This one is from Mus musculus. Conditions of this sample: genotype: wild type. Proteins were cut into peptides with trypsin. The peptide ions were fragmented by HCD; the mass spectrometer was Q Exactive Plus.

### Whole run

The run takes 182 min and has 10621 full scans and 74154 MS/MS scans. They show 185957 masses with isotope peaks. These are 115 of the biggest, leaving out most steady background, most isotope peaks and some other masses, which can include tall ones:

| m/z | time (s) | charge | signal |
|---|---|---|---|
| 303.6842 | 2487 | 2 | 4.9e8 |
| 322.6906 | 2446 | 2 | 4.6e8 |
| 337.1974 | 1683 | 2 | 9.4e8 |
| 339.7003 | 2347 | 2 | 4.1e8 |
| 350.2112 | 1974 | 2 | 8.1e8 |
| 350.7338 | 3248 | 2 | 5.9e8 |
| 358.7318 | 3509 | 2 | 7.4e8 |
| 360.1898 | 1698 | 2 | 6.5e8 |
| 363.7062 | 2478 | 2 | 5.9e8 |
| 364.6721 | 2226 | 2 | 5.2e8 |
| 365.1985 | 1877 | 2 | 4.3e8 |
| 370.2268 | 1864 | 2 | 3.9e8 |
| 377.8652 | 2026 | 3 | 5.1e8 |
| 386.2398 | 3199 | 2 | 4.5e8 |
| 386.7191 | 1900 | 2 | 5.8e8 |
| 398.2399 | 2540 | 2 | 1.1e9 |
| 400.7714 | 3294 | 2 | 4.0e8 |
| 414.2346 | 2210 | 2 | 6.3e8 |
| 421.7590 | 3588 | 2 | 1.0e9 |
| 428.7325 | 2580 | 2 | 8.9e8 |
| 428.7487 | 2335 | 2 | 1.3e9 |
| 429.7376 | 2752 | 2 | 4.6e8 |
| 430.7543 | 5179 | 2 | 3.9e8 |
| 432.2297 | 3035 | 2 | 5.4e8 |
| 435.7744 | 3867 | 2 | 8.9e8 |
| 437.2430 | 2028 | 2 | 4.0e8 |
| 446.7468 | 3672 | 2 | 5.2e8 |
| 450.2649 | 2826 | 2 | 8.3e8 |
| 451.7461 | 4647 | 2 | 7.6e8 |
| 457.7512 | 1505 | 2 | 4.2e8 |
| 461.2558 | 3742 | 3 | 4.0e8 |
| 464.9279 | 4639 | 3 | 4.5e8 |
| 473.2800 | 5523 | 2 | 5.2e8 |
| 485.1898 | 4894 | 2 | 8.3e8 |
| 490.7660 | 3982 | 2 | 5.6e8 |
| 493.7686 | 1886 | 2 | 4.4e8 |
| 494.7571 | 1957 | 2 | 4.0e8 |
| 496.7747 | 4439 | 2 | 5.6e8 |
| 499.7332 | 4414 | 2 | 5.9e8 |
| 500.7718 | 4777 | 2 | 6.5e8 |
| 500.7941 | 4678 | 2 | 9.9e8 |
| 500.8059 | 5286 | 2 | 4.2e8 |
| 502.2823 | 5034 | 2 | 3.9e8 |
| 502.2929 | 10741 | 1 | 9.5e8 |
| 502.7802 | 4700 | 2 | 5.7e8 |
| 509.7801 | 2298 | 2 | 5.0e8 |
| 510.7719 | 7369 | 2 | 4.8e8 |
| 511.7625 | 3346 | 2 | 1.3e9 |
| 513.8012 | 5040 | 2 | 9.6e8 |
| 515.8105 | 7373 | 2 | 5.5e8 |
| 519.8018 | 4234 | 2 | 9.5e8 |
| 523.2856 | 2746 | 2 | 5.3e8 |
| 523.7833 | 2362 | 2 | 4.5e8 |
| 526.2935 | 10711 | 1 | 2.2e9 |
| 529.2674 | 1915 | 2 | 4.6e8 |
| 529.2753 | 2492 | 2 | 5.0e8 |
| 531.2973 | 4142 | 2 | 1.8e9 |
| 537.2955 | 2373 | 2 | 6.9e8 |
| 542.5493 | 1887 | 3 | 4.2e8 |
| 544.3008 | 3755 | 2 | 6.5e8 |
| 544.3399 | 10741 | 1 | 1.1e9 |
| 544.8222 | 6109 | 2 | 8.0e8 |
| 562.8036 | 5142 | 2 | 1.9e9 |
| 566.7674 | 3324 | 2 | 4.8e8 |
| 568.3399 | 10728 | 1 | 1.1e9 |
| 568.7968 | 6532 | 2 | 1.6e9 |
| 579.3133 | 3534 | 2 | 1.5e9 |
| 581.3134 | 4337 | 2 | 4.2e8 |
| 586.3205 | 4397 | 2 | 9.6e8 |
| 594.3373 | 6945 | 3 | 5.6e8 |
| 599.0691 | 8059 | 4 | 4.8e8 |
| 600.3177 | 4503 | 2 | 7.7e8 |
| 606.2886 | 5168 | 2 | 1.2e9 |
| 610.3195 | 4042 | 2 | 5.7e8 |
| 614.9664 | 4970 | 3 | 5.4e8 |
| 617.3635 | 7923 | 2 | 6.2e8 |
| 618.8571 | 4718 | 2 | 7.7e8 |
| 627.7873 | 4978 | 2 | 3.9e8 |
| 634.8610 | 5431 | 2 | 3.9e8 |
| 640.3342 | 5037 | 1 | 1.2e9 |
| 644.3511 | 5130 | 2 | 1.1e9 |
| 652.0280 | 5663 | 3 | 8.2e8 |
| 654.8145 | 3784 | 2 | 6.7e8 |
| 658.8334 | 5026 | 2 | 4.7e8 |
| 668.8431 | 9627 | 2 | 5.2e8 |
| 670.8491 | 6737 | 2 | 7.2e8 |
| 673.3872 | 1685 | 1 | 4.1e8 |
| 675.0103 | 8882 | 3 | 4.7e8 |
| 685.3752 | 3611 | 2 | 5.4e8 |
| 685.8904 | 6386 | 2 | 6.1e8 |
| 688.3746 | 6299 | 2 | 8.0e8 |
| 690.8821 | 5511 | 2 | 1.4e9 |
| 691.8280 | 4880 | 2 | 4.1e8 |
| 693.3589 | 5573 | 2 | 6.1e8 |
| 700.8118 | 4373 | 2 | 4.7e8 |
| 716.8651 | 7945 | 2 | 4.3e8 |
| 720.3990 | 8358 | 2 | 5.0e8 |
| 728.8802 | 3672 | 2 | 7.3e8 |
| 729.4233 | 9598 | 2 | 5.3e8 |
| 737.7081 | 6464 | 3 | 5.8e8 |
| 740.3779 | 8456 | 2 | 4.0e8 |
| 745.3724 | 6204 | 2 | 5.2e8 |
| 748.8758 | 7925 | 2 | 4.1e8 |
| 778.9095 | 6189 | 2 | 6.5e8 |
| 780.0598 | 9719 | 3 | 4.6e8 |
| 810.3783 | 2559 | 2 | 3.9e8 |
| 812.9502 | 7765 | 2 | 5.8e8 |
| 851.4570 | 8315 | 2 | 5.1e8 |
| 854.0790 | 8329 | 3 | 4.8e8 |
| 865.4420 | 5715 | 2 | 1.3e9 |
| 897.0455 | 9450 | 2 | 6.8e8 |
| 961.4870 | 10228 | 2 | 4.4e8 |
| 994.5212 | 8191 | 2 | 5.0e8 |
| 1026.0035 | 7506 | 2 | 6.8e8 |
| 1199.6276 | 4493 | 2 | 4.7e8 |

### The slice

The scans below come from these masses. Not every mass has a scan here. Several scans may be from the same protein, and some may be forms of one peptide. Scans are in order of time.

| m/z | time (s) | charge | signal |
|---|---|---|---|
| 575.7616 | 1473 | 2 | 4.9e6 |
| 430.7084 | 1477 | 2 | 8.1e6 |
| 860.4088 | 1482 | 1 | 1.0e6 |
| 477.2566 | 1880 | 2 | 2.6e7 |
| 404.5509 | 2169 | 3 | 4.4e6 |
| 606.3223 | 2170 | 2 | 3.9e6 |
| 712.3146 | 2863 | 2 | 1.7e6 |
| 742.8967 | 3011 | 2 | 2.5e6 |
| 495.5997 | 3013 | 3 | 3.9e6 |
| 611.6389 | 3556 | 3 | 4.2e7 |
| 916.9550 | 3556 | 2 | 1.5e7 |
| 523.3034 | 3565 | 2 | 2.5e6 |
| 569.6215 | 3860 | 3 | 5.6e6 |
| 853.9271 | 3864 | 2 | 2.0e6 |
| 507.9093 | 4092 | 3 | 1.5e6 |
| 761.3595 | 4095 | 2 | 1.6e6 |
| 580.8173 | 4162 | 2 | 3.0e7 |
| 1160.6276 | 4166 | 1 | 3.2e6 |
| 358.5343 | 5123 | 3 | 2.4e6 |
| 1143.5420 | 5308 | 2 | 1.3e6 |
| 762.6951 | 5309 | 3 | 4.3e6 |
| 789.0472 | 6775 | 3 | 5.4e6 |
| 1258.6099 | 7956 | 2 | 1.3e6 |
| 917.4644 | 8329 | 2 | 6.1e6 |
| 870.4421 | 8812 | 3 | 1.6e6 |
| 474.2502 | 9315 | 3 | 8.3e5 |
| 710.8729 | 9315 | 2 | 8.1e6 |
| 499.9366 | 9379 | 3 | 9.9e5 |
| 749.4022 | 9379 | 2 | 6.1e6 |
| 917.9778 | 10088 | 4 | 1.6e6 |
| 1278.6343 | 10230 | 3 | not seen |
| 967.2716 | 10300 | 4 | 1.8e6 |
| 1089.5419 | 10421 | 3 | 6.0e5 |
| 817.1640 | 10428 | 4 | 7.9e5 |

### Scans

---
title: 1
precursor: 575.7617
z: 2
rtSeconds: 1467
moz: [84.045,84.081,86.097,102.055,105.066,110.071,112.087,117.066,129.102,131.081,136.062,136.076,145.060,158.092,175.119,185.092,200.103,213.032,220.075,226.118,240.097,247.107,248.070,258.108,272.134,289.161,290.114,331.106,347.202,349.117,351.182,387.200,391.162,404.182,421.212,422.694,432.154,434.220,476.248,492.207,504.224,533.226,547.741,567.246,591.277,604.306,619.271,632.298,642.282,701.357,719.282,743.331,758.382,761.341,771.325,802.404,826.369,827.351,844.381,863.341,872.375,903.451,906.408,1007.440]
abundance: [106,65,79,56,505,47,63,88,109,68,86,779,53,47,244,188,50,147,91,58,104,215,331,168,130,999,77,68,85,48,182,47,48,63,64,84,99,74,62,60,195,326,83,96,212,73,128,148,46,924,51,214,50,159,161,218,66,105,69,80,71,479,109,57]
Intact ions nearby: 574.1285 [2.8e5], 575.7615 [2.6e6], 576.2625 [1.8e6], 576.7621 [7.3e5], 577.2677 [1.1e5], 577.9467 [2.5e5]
Peptide: SC(+57.02)TTPQEATR
Probability: 0.99
Competing matches: none
Source protein: Trifunctional enzyme subunit alpha, mitochondrial (Hadha, Q8BMS1)
Fragment annotation:
84.045  immonium E-H2O
102.055  immonium E
112.087  immonium R-NH3
158.092  y1-NH3
175.119  y1
220.075  a2
248.070  b2
331.106  b3-H2O
347.202  y3
349.117  b3
351.182  y6(2+)
432.154  b4-H2O
476.248  y4
567.246  precursor-NH3(2+)
604.306  y5
701.357  y6
802.404  y7
903.451  y8

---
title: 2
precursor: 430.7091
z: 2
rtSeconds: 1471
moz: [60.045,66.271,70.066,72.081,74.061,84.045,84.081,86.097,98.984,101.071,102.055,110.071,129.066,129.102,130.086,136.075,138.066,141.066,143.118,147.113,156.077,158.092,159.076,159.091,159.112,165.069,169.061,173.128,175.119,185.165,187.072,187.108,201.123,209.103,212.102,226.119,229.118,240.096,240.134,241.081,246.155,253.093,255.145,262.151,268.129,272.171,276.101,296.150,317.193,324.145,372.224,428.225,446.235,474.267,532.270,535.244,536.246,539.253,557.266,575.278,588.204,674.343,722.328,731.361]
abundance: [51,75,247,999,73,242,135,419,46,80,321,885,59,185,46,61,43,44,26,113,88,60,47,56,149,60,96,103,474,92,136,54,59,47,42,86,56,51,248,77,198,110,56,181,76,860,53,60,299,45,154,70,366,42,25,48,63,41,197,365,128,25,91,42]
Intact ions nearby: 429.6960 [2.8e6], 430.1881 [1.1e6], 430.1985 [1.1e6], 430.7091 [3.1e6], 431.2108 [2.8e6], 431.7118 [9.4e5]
Peptide: EGVEEAAR
Probability: 0.99
Competing matches: none
Source protein: Mitochondrial import inner membrane translocase subunit TIM44 (Timm44, O35857)
Fragment annotation:
72.081  immonium V
84.045  immonium E-H2O
102.055  a1
158.092  y1-NH3
159.076  a2
169.061  b2-H2O
175.119  y1
187.072  b2
246.155  y2
268.129  b3-H2O
317.193  y3
428.225  y4-H2O
446.235  y4
557.266  y5-H2O
575.278  y5
674.343  y6
731.361  y7

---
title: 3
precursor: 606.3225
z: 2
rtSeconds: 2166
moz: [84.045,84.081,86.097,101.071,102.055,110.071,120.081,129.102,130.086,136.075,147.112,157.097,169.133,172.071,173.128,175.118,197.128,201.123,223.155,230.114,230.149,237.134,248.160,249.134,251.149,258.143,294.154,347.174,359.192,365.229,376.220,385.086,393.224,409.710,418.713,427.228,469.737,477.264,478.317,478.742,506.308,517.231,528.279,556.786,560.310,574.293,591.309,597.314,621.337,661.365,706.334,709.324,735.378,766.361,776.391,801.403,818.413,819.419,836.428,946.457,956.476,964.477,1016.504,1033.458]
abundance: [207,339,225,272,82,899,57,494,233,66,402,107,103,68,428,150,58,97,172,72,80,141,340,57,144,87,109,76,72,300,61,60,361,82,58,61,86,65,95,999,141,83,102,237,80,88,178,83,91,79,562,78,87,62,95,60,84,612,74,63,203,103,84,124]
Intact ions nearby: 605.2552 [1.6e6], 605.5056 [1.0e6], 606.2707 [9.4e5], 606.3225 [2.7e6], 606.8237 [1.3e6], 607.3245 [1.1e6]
Peptide: VGVHIN(+0.98)NTQTK
Probability: 0.98
Competing matches: none
Source protein: Contactin-associated protein-like 2 (Cntnap2, Q9CPW0)
Fragment annotation:
84.045  immonium Q-NH3
84.081  immonium K-NH3
86.097  immonium L/I
101.071  immonium Q
110.071  immonium H
129.102  a2
130.086  y1-NH3
147.112  y1
157.097  b2
223.155  int(HI-CO)
230.114  int(TQ)
230.149  y2-H2O
237.134  int(VH)
248.160  y2
251.149  int(HI)
294.154  int(GVH)
359.192  y3-NH3
365.229  a4
376.220  y3
393.224  b4
409.710  b8-H2O(2+)
418.713  b8(2+)
469.737  y8-H2O(2+)
477.264  y4
478.742  y8(2+)
506.308  b5
528.279  y9(2+)
556.786  y10(2+)
591.309  y5
597.314  precursor-H2O(2+)
621.337  b6
706.334  y6
735.378  b7
801.403  y7-H2O
818.413  b8-H2O
819.419  y7
836.428  b8
956.476  y8
964.477  b9

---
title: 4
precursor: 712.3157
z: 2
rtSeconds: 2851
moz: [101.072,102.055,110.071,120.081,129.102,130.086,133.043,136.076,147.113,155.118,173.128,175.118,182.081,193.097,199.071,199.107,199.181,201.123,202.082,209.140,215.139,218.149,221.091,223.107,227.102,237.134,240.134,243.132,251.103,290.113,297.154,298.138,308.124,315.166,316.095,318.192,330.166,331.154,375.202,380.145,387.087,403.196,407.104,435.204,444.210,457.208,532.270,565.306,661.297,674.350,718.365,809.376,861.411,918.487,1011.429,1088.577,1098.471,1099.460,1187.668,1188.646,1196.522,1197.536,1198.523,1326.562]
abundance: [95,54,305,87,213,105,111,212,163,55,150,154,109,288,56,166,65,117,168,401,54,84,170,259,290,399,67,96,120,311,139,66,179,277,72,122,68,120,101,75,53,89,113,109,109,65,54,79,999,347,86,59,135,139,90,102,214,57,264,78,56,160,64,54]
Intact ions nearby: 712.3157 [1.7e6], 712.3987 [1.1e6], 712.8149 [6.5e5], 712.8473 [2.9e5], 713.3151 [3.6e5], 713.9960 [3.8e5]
Peptide: PEVSSDEDVQYR
Probability: 0.90
Competing matches: none
Source protein: Trifunctional enzyme subunit alpha, mitochondrial (Hadha, Q8BMS1)
Fragment annotation:
101.072  immonium Q
102.055  immonium E
136.076  immonium Y
175.118  y1
199.107  a2
227.102  b2
565.306  y4
809.376  y6
1011.429  y8
1098.471  y9
1197.536  y10
1326.562  y11

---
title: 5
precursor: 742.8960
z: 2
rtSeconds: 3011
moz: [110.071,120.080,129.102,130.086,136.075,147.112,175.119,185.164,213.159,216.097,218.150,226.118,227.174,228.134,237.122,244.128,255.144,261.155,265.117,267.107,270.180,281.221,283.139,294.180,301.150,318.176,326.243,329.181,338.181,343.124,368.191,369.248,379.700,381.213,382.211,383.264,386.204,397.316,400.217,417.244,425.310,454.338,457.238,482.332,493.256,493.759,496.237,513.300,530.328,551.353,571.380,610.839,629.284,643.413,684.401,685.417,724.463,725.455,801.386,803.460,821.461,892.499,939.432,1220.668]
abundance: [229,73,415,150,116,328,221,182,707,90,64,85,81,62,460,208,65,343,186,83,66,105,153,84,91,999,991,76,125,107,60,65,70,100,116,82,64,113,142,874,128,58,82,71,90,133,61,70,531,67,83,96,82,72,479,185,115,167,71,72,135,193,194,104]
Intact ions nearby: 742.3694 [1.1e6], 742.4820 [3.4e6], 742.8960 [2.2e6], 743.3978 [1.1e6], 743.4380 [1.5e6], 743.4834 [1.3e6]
Peptide: TYSQLAHPIQQAK
Probability: 0.99
Competing matches: none
Source protein: Mitochondrial import inner membrane translocase subunit TIM44 (Timm44, O35857)
Fragment annotation:
110.071  immonium H
129.102  y1-H2O
130.086  y1-NH3
136.075  immonium Y
147.112  y1
218.150  y2
237.122  a2
265.117  b2
329.181  y3-NH3
400.217  int(SQLA)
457.238  y4-NH3
610.839  y11(2+)
684.401  y6
801.386  b7
821.461  y7
892.499  y8
1220.668  y11

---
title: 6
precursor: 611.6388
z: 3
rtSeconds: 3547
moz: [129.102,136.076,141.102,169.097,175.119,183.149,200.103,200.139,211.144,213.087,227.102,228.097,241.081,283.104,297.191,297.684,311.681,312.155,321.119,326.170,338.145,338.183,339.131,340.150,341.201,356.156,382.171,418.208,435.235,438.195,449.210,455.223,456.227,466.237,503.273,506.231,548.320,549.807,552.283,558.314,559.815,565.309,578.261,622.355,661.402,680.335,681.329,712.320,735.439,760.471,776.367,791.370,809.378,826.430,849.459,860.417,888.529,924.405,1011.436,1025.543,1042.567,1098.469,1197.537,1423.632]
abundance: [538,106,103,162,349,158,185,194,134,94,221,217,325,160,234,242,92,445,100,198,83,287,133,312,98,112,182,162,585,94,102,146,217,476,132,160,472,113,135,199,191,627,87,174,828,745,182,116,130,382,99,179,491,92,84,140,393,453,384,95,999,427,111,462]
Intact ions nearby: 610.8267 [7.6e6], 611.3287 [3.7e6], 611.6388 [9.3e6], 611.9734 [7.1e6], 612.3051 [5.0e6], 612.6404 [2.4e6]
Against scan 4, this peptide measures about 409.28 Da heavier. The peaks in common include scan 4's y1, y4, y6, y8, y9 and y10.
Peptide: LPAKPEVSSDEDVQYR
Probability: 0.99
Competing matches: none
Source protein: Trifunctional enzyme subunit alpha, mitochondrial (Hadha, Q8BMS1)
Fragment annotation:
136.076  immonium Y
175.119  y1
183.149  a2
211.144  b2
297.191  int(PAK)
326.170  int(PEV)
338.183  y2
449.210  y3-NH3
466.237  y3
565.309  y4
622.355  int(PAKPEV)
680.335  y5
712.320  y12(2+)
735.439  b7
776.367  y13(2+)
791.370  y6-H2O
809.378  y6
860.417  y15(2+)
924.405  y7
1011.436  y8
1098.469  y9
1197.537  y10
1423.632  y12

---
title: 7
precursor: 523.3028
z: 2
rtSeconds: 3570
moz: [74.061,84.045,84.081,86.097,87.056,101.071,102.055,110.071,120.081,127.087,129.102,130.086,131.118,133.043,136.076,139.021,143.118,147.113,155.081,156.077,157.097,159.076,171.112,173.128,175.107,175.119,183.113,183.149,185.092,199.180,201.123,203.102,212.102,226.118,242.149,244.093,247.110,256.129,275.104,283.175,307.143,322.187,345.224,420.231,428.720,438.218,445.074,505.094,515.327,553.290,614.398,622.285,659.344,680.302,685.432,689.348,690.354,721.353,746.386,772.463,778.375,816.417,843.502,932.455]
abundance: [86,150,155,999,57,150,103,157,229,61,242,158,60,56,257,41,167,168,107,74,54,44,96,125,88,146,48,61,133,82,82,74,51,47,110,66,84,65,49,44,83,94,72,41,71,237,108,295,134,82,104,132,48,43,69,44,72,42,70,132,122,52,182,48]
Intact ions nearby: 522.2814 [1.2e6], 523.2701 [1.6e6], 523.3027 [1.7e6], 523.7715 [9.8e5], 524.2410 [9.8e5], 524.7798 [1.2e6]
Peptide: TTASAVAVGLR
Probability: 0.99
Competing matches: none
Source protein: Trifunctional enzyme subunit alpha, mitochondrial (Hadha, Q8BMS1)
Fragment annotation:
74.061  a1
86.097  immonium L/I
175.107  a2
175.119  y1
185.092  b2-H2O
203.102  b2
242.149  int(AVA)
256.129  b3-H2O
345.224  y3
515.327  y5
614.398  y6
685.432  y7
772.463  y8
843.502  y9

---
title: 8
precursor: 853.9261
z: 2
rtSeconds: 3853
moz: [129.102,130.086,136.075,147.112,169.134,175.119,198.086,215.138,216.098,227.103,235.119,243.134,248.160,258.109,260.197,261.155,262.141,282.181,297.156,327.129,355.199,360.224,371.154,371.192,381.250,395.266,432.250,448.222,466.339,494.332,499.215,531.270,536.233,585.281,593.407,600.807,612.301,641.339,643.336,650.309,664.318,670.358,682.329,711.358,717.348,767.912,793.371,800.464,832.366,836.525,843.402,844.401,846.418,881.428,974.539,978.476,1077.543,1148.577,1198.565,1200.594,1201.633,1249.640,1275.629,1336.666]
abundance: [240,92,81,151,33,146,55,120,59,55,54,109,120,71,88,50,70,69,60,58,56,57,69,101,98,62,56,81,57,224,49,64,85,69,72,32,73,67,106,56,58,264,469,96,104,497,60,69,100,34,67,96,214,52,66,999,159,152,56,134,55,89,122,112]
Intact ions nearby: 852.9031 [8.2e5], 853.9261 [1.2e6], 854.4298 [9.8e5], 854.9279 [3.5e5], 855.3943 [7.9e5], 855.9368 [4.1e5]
Peptide: LEQSTAVPAQPHWDK
Probability: 0.99
Competing matches: none
Source protein: Presequence protease, mitochondrial (Pitrm1, Q8K411)
Fragment annotation:
129.102  y1-H2O
130.086  y1-NH3
147.112  y1
198.086  int(QS-H2O)
215.138  a2
216.098  int(QS)
235.119  int(PH)
243.134  b2
258.109  int(EQ)
262.141  y2
297.156  int(PAQ)
371.192  b3
448.222  y3
531.270  int(PAQPH)
585.281  y4
612.301  b6-H2O
664.318  y5-H2O
682.329  y5
711.358  b7-H2O
717.348  int(PAQPHW)
793.371  y6-NH3
881.428  y7
978.476  y8
1077.543  y9
1148.577  y10
1249.640  y11
1336.666  y12

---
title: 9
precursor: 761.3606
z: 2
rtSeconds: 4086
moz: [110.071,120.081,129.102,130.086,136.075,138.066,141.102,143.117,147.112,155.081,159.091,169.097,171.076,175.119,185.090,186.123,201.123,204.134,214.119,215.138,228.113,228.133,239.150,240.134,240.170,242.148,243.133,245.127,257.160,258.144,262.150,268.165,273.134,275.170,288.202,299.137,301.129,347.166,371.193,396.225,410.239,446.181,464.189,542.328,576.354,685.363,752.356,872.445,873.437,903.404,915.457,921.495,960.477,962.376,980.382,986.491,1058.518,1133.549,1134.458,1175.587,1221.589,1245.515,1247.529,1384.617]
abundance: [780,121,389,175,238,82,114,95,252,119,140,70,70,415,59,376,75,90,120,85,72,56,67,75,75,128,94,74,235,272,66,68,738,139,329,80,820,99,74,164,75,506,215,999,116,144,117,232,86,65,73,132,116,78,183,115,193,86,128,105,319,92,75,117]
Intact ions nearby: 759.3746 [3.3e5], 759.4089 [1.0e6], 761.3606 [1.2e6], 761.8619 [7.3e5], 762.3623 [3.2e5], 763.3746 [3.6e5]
Peptide: HYYWGGSEPGIQK
Probability: 0.99
Competing matches: none
Source protein: Contactin-associated protein-like 2 (Cntnap2, Q9CPW0)
Fragment annotation:
110.071  immonium H
129.102  y1-H2O
130.086  y1-NH3
136.075  immonium Y
147.112  y1
155.081  int(PG)
159.091  immonium W
242.148  int(IQ)
257.160  y2-H2O
258.144  y2-NH3
268.165  int(PGI)
273.134  a2
275.170  y2
301.129  b2
371.193  y7-NH3(2+)
396.225  int(PGIQ)
446.181  b3-H2O
464.189  b3
542.328  y5
752.356  precursor-H2O(2+)
872.445  y9
962.376  b8-H2O
980.382  b8
1058.518  y10
1134.458  b10
1221.589  y11
1247.529  b11

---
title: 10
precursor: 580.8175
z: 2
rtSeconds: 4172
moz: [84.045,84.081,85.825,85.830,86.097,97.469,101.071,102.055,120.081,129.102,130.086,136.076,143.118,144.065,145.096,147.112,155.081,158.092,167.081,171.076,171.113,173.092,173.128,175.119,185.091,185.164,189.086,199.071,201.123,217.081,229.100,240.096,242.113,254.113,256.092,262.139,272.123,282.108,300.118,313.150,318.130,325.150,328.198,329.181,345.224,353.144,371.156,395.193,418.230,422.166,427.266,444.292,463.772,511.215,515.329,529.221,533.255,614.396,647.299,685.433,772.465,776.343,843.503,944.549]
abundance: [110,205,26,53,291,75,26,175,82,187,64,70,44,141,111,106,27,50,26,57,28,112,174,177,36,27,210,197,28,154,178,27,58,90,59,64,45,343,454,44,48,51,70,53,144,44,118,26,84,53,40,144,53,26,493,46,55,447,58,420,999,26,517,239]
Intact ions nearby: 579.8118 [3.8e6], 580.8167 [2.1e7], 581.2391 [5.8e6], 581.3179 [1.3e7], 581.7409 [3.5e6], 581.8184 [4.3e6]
Against scan 7, the neutral mass is about 115.03 Da heavier. Recurring here: scan 7's y1, y3, y5, y6, y7, y8 and y9. Shifted by that mass: that scan's b2 to 318.130 (b3 here).
Peptide: DTTASAVAVGLR
Probability: 0.99
Competing matches: none
Source protein: Trifunctional enzyme subunit alpha, mitochondrial (Hadha, Q8BMS1)
Fragment annotation:
86.097  immonium L/I
143.118  int(AV-CO)
145.096  int(TA-CO)
155.081  int(TA-H2O)
158.092  y1-NH3
171.113  int(AV)
173.092  int(TA)
175.119  y1
189.086  a2
199.071  b2-H2O
217.081  b2
300.118  b3-H2O
318.130  b3
328.198  y3-NH3
329.181  int(ASAV)
345.224  y3
371.156  b4-H2O
427.266  y4-NH3
444.292  y4
463.772  y10-H2O(2+)
515.329  y5
529.221  b6-H2O
614.396  y6
685.433  y7
772.465  y8
843.503  y9
944.549  y10

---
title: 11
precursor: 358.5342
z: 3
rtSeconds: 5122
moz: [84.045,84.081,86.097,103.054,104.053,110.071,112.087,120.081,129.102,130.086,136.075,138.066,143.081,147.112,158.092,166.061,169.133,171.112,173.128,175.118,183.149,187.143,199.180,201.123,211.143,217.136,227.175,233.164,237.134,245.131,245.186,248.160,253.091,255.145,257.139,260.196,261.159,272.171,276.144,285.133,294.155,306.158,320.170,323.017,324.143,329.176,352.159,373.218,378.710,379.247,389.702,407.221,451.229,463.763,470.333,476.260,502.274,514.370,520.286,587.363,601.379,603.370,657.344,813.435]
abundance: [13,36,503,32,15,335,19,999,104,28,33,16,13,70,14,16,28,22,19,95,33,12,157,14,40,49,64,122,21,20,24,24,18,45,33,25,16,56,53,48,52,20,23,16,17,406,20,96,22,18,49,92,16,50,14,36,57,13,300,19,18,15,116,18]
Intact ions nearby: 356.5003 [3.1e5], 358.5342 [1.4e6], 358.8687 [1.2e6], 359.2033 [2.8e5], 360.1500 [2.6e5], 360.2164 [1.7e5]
Peptide: FLGVHFTPR
Probability: 0.99
Competing matches: none
Source protein: L-2-hydroxyglutarate dehydrogenase, mitochondrial (L2hgdh, Q91YP0)
Fragment annotation:
86.097  immonium L/I
110.071  immonium H
112.087  immonium R-NH3
120.081  immonium F
158.092  y1-NH3
171.112  int(LG)
175.118  y1
233.164  a2
237.134  int(VH)
255.145  y2-NH3
257.139  int(HF-CO)
261.159  b2
272.171  y2
285.133  int(HF)
294.155  int(GVH)
320.170  y5-H2O(2+)
329.176  y5(2+)
373.218  y3
378.710  y6(2+)
407.221  y7(2+)
463.763  y8(2+)
502.274  y4-H2O
520.286  y4
657.344  y5
813.435  y7

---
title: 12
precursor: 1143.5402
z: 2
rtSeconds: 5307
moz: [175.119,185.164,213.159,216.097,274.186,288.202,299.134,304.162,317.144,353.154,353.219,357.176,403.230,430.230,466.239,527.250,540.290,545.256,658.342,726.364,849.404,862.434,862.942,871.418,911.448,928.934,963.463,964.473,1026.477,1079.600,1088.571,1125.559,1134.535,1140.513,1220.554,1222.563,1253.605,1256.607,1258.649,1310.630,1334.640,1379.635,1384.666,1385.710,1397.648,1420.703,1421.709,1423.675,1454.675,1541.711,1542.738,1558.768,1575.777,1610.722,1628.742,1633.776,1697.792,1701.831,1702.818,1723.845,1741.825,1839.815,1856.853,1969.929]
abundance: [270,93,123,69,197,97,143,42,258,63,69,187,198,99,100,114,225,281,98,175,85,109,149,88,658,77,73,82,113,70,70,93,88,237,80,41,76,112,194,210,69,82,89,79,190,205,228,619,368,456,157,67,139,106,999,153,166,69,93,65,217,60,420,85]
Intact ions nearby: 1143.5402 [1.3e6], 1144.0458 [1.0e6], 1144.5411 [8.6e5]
Peptide: TSQIDISSGSGLNDGQWHEVR
Probability: 0.99
Competing matches: none
Source protein: Contactin-associated protein-like 2 (Cntnap2, Q9CPW0)
Fragment annotation:
175.119  y1
216.097  int(SQ)
274.186  y2
299.134  b3-H2O
317.144  b3
357.176  int(QID)
403.230  y3
430.230  b4
527.250  b5-H2O
540.290  y4
545.256  b5
658.342  b6
726.364  y5
871.418  y16(2+)
911.448  y7
928.934  y17(2+)
1026.477  y8
1134.535  precursor-H2O(2+)
1140.513  y9
1253.605  y10
1310.630  y11
1379.635  y12-H2O
1397.648  y12
1454.675  y13
1541.711  y14
1610.722  y15-H2O
1628.742  y15
1741.825  y16
1839.815  y17-NH3
1856.853  y17
1969.929  y18

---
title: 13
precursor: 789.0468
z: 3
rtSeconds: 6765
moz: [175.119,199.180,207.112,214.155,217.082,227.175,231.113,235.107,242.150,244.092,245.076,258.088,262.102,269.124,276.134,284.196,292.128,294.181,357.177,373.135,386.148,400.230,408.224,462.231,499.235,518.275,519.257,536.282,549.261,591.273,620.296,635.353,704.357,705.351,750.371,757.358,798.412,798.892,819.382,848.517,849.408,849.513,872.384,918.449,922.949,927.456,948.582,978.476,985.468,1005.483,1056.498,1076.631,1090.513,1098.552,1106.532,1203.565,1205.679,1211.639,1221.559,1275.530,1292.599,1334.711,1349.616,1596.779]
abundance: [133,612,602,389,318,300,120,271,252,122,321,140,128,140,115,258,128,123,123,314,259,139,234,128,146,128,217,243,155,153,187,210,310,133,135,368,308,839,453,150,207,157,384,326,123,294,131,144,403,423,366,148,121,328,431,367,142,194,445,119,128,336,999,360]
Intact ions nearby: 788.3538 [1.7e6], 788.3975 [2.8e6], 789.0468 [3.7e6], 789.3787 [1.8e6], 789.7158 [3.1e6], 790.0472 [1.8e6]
Peptide: AYGTQFTPC(+57.02)QLLLDHANNSSK
Probability: 0.99
Competing matches: none
Source protein: Trifunctional enzyme subunit alpha, mitochondrial (Hadha, Q8BMS1)
Fragment annotation:
207.112  a2
235.107  b2
292.128  b3
386.148  int(PC(+57.02)Q)
499.235  int(PC(+57.02)QL)
549.261  y5
620.296  y6
750.371  y13(2+)
757.358  y7
798.892  y14(2+)
849.408  y15(2+)
872.384  y8
922.949  y16(2+)
985.468  y9
1098.552  y10
1211.639  y11
1596.779  y14

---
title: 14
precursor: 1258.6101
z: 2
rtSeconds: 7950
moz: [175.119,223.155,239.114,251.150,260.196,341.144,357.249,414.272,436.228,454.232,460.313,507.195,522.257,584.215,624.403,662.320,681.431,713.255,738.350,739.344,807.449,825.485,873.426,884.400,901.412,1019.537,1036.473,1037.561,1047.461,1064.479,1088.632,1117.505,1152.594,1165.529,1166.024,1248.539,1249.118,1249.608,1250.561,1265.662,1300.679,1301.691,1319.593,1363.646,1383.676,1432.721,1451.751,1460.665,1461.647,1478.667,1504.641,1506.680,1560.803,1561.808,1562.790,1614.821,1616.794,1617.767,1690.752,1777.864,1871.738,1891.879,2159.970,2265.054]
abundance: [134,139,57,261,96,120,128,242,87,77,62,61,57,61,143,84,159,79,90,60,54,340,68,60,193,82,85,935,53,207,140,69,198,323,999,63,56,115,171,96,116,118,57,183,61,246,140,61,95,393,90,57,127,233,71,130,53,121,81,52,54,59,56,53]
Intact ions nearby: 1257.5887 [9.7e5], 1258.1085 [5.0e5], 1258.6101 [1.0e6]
Peptide: HLGQTSNYYWIDPDGSGPLGPLK as its M+1 isotope
Probability: 0.99
Competing matches: none
Source protein: Contactin-associated protein-like 2 (Cntnap2, Q9CPW0)
Fragment annotation:
223.155  a2
251.150  b2
260.196  y2
357.249  y3
414.272  y4
436.228  b4
624.403  y6
681.431  y7
738.350  b7
825.485  y9
873.426  a8
884.400  b8-NH3
901.412  b8
1019.537  y11-H2O
1037.561  y11
1047.461  b9-NH3
1064.479  b9
1152.594  y12
1249.118  precursor-H2O(2+)
1249.608  precursor-NH3(2+)
1250.561  b10
1265.662  y13
1363.646  b11
1451.751  y14
1460.665  b12-H2O
1461.647  b12-NH3
1478.667  b12
1614.821  y15
1690.752  b14
1777.864  y16
2265.054  y21

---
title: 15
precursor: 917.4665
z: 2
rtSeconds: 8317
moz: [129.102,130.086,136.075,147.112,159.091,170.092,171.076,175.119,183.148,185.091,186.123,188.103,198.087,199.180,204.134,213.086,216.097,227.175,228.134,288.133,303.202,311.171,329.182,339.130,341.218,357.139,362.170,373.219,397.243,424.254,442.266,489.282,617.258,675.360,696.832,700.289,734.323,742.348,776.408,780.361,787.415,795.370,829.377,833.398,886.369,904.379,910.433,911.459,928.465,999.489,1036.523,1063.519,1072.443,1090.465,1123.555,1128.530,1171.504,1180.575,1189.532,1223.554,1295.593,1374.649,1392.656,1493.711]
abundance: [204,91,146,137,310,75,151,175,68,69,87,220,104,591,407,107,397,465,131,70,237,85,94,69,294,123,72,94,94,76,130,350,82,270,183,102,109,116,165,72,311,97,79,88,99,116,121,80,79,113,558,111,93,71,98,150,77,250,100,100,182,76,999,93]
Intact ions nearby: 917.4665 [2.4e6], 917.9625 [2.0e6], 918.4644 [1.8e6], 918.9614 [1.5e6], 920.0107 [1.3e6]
Peptide: LLNTPDGSPYTWWVGK
Probability: 0.99
Competing matches: none
Source protein: Contactin-associated protein-like 2 (Cntnap2, Q9CPW0)
Fragment annotation:
129.102  y1-H2O
130.086  y1-NH3
136.075  immonium Y
147.112  y1
159.091  immonium W
185.091  int(SP)
186.123  y2-H2O
188.103  int(NT-CO)
198.087  int(NT-H2O)
199.180  a2
204.134  y2
213.086  int(PD)
216.097  int(NT)
227.175  b2
228.134  int(LN)
288.133  int(TW)
303.202  y3
311.171  int(LNT-H2O)
329.182  int(LNT)
341.218  b3
357.139  int(PDGS)
362.170  int(PYT)
424.254  b4-H2O
442.266  b4
489.282  y4
617.258  int(PDGSPY)
675.360  y5
696.832  y12(2+)
734.323  int(PYTWW)
776.408  y6
795.370  y14-H2O(2+)
833.398  int(PYTWWV)
1036.523  y8
1123.555  y9
1180.575  y10
1295.593  y11
1374.649  y12-H2O
1392.656  y12
1493.711  y13

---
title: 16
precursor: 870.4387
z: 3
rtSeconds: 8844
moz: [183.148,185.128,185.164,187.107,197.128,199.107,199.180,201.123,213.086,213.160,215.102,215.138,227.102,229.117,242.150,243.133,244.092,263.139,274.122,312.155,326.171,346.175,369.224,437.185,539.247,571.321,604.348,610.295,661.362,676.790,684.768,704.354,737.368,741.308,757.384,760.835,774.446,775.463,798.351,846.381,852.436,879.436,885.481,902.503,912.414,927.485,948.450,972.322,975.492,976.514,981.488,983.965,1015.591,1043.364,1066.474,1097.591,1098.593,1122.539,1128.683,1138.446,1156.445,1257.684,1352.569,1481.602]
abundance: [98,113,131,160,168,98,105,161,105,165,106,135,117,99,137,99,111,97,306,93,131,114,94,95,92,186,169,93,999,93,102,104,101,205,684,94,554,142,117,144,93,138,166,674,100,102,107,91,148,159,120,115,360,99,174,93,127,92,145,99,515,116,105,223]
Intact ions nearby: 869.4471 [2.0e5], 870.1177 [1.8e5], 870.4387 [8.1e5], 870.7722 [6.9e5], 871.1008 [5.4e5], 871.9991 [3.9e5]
Peptide: IASC(+57.02)WNHDGDPVELLQIGSQLTR
Probability: 0.90
Competing matches: none
Source protein: Presequence protease, mitochondrial (Pitrm1, Q8K411)
Fragment annotation:
185.128  b2
312.155  int(DPV)
326.171  int(PVE)
604.348  y5
661.362  y6
676.790  b12(2+)
741.308  b13(2+)
774.446  y7
885.481  y8-NH3
902.503  y8
1015.591  y9
1128.683  y10
1138.446  b10-H2O
1156.445  b10
1352.569  b12
1481.602  b13

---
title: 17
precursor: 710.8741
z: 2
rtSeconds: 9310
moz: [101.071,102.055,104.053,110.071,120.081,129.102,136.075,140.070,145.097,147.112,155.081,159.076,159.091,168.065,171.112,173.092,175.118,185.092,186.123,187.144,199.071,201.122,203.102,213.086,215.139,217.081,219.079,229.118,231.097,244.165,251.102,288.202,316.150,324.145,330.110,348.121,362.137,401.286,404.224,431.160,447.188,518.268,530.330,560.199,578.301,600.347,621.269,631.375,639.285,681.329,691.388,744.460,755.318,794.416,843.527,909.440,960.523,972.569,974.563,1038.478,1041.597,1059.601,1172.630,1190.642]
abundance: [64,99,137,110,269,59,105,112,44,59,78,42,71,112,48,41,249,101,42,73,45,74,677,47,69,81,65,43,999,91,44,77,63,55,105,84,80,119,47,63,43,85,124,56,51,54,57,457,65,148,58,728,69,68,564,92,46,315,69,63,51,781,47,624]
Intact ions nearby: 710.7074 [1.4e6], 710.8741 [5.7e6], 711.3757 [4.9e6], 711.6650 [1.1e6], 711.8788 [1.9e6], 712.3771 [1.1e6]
Peptide: TEMSEVLTEILR
Probability: 0.99
Competing matches: none
Source protein: Mitochondrial import inner membrane translocase subunit TIM44 (Timm44, O35857)
Fragment annotation:
102.055  immonium E
104.053  immonium M
175.118  y1
187.144  int(LT-CO)
199.071  int(SE-H2O)
201.122  int(EV-CO)
203.102  a2
213.086  b2-H2O
215.139  int(LT)
217.081  int(SE)
219.079  int(MS)
229.118  int(EV)
231.097  b2
288.202  y2
316.150  int(SEV)
330.110  int(EMS-H2O)
348.121  int(EMS)
362.137  b3
401.286  y3
431.160  b4-H2O
447.188  int(MSEV)
530.330  y4
560.199  b5-H2O
631.375  y5
744.460  y6
843.527  y7
972.569  y8
1041.597  y9-H2O
1059.601  y9
1172.630  y10-H2O
1190.642  y10

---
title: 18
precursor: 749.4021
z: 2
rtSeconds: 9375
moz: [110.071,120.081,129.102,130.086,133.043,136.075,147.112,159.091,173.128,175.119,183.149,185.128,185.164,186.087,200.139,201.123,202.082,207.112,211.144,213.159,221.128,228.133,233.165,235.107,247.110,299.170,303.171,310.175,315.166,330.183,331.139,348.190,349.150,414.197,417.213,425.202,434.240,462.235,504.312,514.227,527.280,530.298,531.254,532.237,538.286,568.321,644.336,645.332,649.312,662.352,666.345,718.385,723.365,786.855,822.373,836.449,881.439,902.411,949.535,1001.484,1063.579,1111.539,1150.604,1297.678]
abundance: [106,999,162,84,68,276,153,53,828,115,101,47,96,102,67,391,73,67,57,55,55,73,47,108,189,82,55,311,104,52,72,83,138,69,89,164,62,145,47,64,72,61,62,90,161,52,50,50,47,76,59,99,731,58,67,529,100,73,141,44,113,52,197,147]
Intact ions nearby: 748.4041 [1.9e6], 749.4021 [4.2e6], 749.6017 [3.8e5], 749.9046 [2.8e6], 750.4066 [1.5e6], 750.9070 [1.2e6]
Peptide: SIFSNLIGQLDYK
Probability: 0.99
Competing matches: none
Source protein: Trifunctional enzyme subunit alpha, mitochondrial (Hadha, Q8BMS1)
Fragment annotation:
120.081  immonium F
129.102  y1-H2O
130.086  y1-NH3
136.075  immonium Y
147.112  y1
173.128  a2
186.087  int(GQ)
200.139  int(NL-CO)
201.123  b2
202.082  int(SN)
207.112  int(FS-CO)
228.133  int(NL)
235.107  int(FS)
299.170  int(IGQ)
310.175  y2
315.166  int(SNL)
330.183  b3-H2O
331.139  int(FSN-H2O)
348.190  b3
349.150  int(FSN)
414.197  int(GQLD)
417.213  b4-H2O
425.202  y3
462.235  int(IFSN)
531.254  b5-H2O
532.237  b5-NH3
538.286  y4
644.336  b6-H2O
649.312  y5-NH3
662.352  b6
666.345  y5
723.365  y6
836.449  y7
949.535  y8
1063.579  y9
1150.604  y10
1297.678  y11

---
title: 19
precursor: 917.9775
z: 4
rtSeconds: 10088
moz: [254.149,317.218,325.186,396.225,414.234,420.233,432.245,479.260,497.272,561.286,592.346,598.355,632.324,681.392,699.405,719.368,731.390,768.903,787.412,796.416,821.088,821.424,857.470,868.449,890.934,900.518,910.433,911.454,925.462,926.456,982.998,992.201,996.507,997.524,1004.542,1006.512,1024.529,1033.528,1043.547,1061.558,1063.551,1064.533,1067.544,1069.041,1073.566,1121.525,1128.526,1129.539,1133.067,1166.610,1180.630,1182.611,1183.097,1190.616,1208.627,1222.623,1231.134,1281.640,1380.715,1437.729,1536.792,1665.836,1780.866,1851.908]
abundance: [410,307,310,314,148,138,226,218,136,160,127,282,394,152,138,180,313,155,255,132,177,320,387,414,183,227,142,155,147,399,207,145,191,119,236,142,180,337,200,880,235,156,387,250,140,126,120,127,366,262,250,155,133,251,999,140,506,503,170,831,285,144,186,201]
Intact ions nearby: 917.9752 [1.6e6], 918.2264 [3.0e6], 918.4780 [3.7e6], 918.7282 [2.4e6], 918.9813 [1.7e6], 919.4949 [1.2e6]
Peptide: (+57.02)-KLDALTTGFGFPVGAATLADEVGVDVAQHVAEDLGK
Probability: 0.35
Competing matches: K(+57.02)LDALTTGFGFPVGAATLADEVGVDVAQHVAEDLGK (confidence 0.30); KLD(+57.02)ALTTGFGFPVGAATLADEVGVDVAQHVAEDLGK (confidence 0.05)
The fragments leave the site open.
Source protein: Trifunctional enzyme subunit alpha, mitochondrial (Hadha, Q8BMS1), if the peptide is right
Fragment annotation (top candidate):
254.149  int(PVG)
317.218  y3
325.186  int(PVGA)
396.225  b3-H2O
414.234  b3
420.233  b8-H2O(2+)
432.245  y4
497.272  int(PVGAAT)
561.286  y5
598.355  b5
632.324  y6
681.392  b6-H2O
699.405  b6
719.368  y14(2+)
731.390  y7
768.903  y15(2+)
821.088  y25(3+)
821.424  y25(3+) M+1
857.470  b8
868.449  y8
890.934  y17(2+)
926.456  y18(2+)
982.998  y19(2+)
996.507  y9
1004.542  b9
1033.528  y20(2+)
1043.547  b10-H2O
1061.558  b10
1067.544  y10
1069.041  y21(2+)
1133.067  y23(2+)
1166.610  y11
1180.630  a11
1182.611  y24(2+)
1190.616  b11-H2O
1208.627  b11
1222.623  y25-NH3(2+)
1231.134  y25(2+)
1281.640  y12
1380.715  y13
1437.729  y14
1536.792  y15
1665.836  y16
1780.866  y17
1851.908  y18

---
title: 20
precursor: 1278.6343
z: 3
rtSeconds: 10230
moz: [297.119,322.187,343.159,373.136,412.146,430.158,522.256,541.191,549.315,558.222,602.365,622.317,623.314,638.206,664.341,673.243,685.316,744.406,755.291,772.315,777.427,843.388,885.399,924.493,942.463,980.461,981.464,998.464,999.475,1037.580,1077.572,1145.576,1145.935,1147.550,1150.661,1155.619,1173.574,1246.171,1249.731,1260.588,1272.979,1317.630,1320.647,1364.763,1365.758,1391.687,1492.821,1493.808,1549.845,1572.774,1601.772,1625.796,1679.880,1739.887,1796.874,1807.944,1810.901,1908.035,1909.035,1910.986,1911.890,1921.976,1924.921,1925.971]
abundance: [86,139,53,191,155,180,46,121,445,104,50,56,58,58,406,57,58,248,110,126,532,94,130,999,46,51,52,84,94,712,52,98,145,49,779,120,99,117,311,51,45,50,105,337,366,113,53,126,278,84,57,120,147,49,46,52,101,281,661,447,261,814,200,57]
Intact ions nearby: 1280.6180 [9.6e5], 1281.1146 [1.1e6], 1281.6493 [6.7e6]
Peptide: GLMAIDC(+57.02)PYTGIVNYQQVALSFAQDFQEAGGSILR as its M+1 isotope
Probability: 0.40
Competing matches: none
Source protein: L-2-hydroxyglutarate dehydrogenase, mitochondrial (L2hgdh, Q91YP0), if the peptide is right
Fragment annotation:
602.365  y6
1077.572  y10
1320.647  y12
1391.687  b13
1625.796  y15
1924.921  b17

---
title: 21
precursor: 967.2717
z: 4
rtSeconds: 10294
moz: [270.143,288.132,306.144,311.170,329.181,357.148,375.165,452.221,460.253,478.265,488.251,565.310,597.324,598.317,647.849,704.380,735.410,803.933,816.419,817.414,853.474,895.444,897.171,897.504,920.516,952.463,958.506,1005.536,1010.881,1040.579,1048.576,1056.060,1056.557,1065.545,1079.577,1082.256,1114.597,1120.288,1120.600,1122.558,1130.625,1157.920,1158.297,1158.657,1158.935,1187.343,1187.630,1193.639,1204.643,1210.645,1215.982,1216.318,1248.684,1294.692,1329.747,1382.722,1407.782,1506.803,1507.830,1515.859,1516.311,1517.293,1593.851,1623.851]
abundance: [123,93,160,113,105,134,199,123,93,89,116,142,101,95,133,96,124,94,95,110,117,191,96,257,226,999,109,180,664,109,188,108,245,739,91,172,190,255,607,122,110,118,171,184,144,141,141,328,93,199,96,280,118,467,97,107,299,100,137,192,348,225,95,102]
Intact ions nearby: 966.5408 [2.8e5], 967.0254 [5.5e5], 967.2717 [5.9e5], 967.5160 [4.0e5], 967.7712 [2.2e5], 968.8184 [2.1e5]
Peptide: AFSSLNTLPEDLRPIVPLFC(+57.02)SVLTKLGC(+57.02)GILNYR as its M+2 isotope
Probability: 0.95
Competing matches: none
Source protein: Presequence protease, mitochondrial (Pitrm1, Q8K411)
Fragment annotation:
288.132  b3-H2O
306.144  b3
311.170  int(LNT-H2O)
329.181  int(LNT)
375.165  b4-H2O
452.221  y3
488.251  b5-H2O
565.310  y4
597.324  y10(2+)
647.849  y11(2+)
704.380  y12(2+)
735.410  y6
816.419  b8-H2O
817.414  b8-NH3
895.444  y7
897.171  y23(3+)
897.504  y23(3+) M+1
952.463  y8
1010.881  y26(3+)
1048.576  y27(3+)
1056.060  b19(2+)
1056.557  b19(2+) M+1
1065.545  y9
1082.256  y28(3+)
1120.288  y29(3+)
1193.639  y10
1210.645  y21(2+)
1215.982  y32(3+)
1216.318  y32(3+) M+1
1294.692  y11
1407.782  y12
1506.803  y26-H2O(2+)
1593.851  y14

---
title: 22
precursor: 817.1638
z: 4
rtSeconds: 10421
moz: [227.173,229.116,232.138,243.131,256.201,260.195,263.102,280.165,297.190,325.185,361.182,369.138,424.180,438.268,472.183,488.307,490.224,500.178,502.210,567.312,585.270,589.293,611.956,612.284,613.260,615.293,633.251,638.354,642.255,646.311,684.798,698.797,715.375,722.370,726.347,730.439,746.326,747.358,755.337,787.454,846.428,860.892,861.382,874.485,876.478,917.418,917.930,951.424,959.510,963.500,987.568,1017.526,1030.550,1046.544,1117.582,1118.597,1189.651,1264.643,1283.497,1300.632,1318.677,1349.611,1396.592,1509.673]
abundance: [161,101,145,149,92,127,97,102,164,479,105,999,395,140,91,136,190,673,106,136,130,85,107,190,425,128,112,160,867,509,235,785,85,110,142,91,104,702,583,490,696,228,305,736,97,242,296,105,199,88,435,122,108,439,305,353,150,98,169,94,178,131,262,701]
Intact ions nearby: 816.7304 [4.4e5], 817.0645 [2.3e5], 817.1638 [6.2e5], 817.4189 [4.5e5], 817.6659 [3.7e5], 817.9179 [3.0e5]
Peptide: DHFLHQC(+57.02)ETDIIPNILEAMISGELDILK as its M+1 isotope
Probability: 0.95
Competing matches: none
Source protein: Mitochondrial import inner membrane translocase subunit TIM44 (Timm44, O35857)
Fragment annotation:
260.195  y2
325.185  int(IPN)
438.268  int(IIPN)
488.307  y4
567.312  int(PNILE)
611.956  b15(3+)
633.251  b10-H2O(2+)
642.255  b10(2+)
698.797  b11(2+)
730.439  y6
746.326  b12-H2O(2+)
755.337  b12(2+)
787.454  y7
860.892  b14(2+)
874.485  y8
917.418  b15(2+)
987.568  y9
1118.597  y10
1189.651  y11
1283.497  b10
1318.677  y12
1396.592  b11
1509.673  b12

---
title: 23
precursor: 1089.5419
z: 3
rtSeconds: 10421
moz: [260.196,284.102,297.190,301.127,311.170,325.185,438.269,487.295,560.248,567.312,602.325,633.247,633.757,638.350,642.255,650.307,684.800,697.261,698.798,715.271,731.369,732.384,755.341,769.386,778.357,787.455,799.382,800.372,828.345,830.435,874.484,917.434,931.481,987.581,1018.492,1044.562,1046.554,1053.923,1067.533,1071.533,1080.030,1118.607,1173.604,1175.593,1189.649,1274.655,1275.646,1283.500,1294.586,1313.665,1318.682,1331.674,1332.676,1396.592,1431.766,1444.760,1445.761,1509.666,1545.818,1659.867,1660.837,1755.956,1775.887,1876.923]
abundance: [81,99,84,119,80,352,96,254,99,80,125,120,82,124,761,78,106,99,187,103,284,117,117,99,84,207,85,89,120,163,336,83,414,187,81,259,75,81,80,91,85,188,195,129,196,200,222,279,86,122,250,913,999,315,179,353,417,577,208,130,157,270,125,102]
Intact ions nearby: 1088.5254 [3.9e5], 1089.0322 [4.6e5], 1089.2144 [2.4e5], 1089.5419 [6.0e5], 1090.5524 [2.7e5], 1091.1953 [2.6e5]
Peptide: DHFLHQC(+57.02)ETDIIPNILEAMISGELDILK as its M+2 isotope
Probability: 0.85
Competing matches: DHFLHQC(+57.02)ETDIIPN(+0.98)ILEAMISGELDILK as its M+1 isotope (confidence 0.05)
The extra dalton could be deamidation or an isotope peak.
Source protein: Mitochondrial import inner membrane translocase subunit TIM44 (Timm44, O35857)
Fragment annotation (top candidate):
260.196  y2
325.185  int(IPN)
438.269  int(IIPN)
567.312  int(PNILE)
633.247  b10-H2O(2+)
638.350  int(PNILEA)
642.255  b10(2+)
650.307  b5
698.798  b11(2+)
755.341  b12(2+)
778.357  b6
787.455  y7
874.484  y8
917.434  b15(2+)
987.581  y9
1118.607  y10
1189.649  y11
1283.500  b10
1318.682  y12
1396.592  b11
1431.766  y13
1509.666  b12
1755.956  y16

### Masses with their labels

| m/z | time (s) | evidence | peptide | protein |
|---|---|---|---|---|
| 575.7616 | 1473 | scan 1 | SC(+57.02)TTPQEATR | Hadha |
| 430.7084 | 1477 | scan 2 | EGVEEAAR | Timm44 |
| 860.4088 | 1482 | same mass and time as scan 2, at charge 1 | EGVEEAAR | Timm44 |
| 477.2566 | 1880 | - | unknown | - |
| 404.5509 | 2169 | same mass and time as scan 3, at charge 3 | VGVHIN(+0.98)NTQTK | Cntnap2 |
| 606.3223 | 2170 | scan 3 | VGVHIN(+0.98)NTQTK | Cntnap2 |
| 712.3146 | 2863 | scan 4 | PEVSSDEDVQYR | Hadha |
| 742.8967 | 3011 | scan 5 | TYSQLAHPIQQAK | Timm44 |
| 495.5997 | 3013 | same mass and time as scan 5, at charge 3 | TYSQLAHPIQQAK | Timm44 |
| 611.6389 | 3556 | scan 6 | LPAKPEVSSDEDVQYR | Hadha |
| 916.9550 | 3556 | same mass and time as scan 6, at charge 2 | LPAKPEVSSDEDVQYR | Hadha |
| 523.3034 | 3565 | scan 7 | TTASAVAVGLR | Hadha |
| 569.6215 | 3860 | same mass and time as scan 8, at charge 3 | LEQSTAVPAQPHWDK | Pitrm1 |
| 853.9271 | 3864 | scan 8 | LEQSTAVPAQPHWDK | Pitrm1 |
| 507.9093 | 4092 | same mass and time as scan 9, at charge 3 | HYYWGGSEPGIQK | Cntnap2 |
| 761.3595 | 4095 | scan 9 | HYYWGGSEPGIQK | Cntnap2 |
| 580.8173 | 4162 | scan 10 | DTTASAVAVGLR | Hadha |
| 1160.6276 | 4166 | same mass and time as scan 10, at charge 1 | DTTASAVAVGLR | Hadha |
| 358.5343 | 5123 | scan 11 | FLGVHFTPR | L2hgdh |
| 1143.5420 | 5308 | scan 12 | TSQIDISSGSGLNDGQWHEVR | Cntnap2 |
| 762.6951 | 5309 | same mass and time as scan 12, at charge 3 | TSQIDISSGSGLNDGQWHEVR | Cntnap2 |
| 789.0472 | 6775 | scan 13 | AYGTQFTPC(+57.02)QLLLDHANNSSK | Hadha |
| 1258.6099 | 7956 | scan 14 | HLGQTSNYYWIDPDGSGPLGPLK as its M+1 isotope | Cntnap2 |
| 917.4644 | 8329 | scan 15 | LLNTPDGSPYTWWVGK | Cntnap2 |
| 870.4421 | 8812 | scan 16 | IASC(+57.02)WNHDGDPVELLQIGSQLTR | Pitrm1 |
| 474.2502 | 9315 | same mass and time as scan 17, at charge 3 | TEMSEVLTEILR | Timm44 |
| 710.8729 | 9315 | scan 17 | TEMSEVLTEILR | Timm44 |
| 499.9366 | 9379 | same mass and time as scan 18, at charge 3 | SIFSNLIGQLDYK | Hadha |
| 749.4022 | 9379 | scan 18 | SIFSNLIGQLDYK | Hadha |
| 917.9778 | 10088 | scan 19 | (+57.02)-KLDALTTGFGFPVGAATLADEVGVDVAQHVAEDLGK (only a guess) | Hadha, if the peptide is right |
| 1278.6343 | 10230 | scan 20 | GLMAIDC(+57.02)PYTGIVNYQQVALSFAQDFQEAGGSILR as its M+1 isotope (only a guess) | L2hgdh, if the peptide is right |
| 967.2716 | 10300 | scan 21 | AFSSLNTLPEDLRPIVPLFC(+57.02)SVLTKLGC(+57.02)GILNYR as its M+2 isotope | Pitrm1 |
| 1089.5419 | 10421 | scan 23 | DHFLHQC(+57.02)ETDIIPNILEAMISGELDILK as its M+2 isotope | Timm44 |
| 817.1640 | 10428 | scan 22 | DHFLHQC(+57.02)ETDIIPNILEAMISGELDILK as its M+1 isotope | Timm44 |

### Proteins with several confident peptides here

- Scans 1, 4, 6, 7, 10, 13 and 18: 7 peptides of Trifunctional enzyme subunit alpha, mitochondrial (Hadha, Q8BMS1). These scans cover residues 109-118, 424-436, 520-531, 661-676 and 739-759 of its 763 residues. Scan 19 may belong here too.
- Scans 2, 5, 17, 22 and 23: 4 peptides of Mitochondrial import inner membrane translocase subunit TIM44 (Timm44, O35857). These scans cover residues 147-154, 294-305, 313-340 and 347-359 of its 452 residues.
- Scans 3, 9, 12, 14 and 15: 5 peptides of Contactin-associated protein-like 2 (Cntnap2, Q9CPW0). These scans cover residues 431-462, 604-626, 695-710 and 715-727 of its 1332 residues.
- Scans 8, 16 and 21: 3 peptides of Presequence protease, mitochondrial (Pitrm1, Q8K411). These scans cover residues 291-305, 451-473 and 600-633 of its 1036 residues.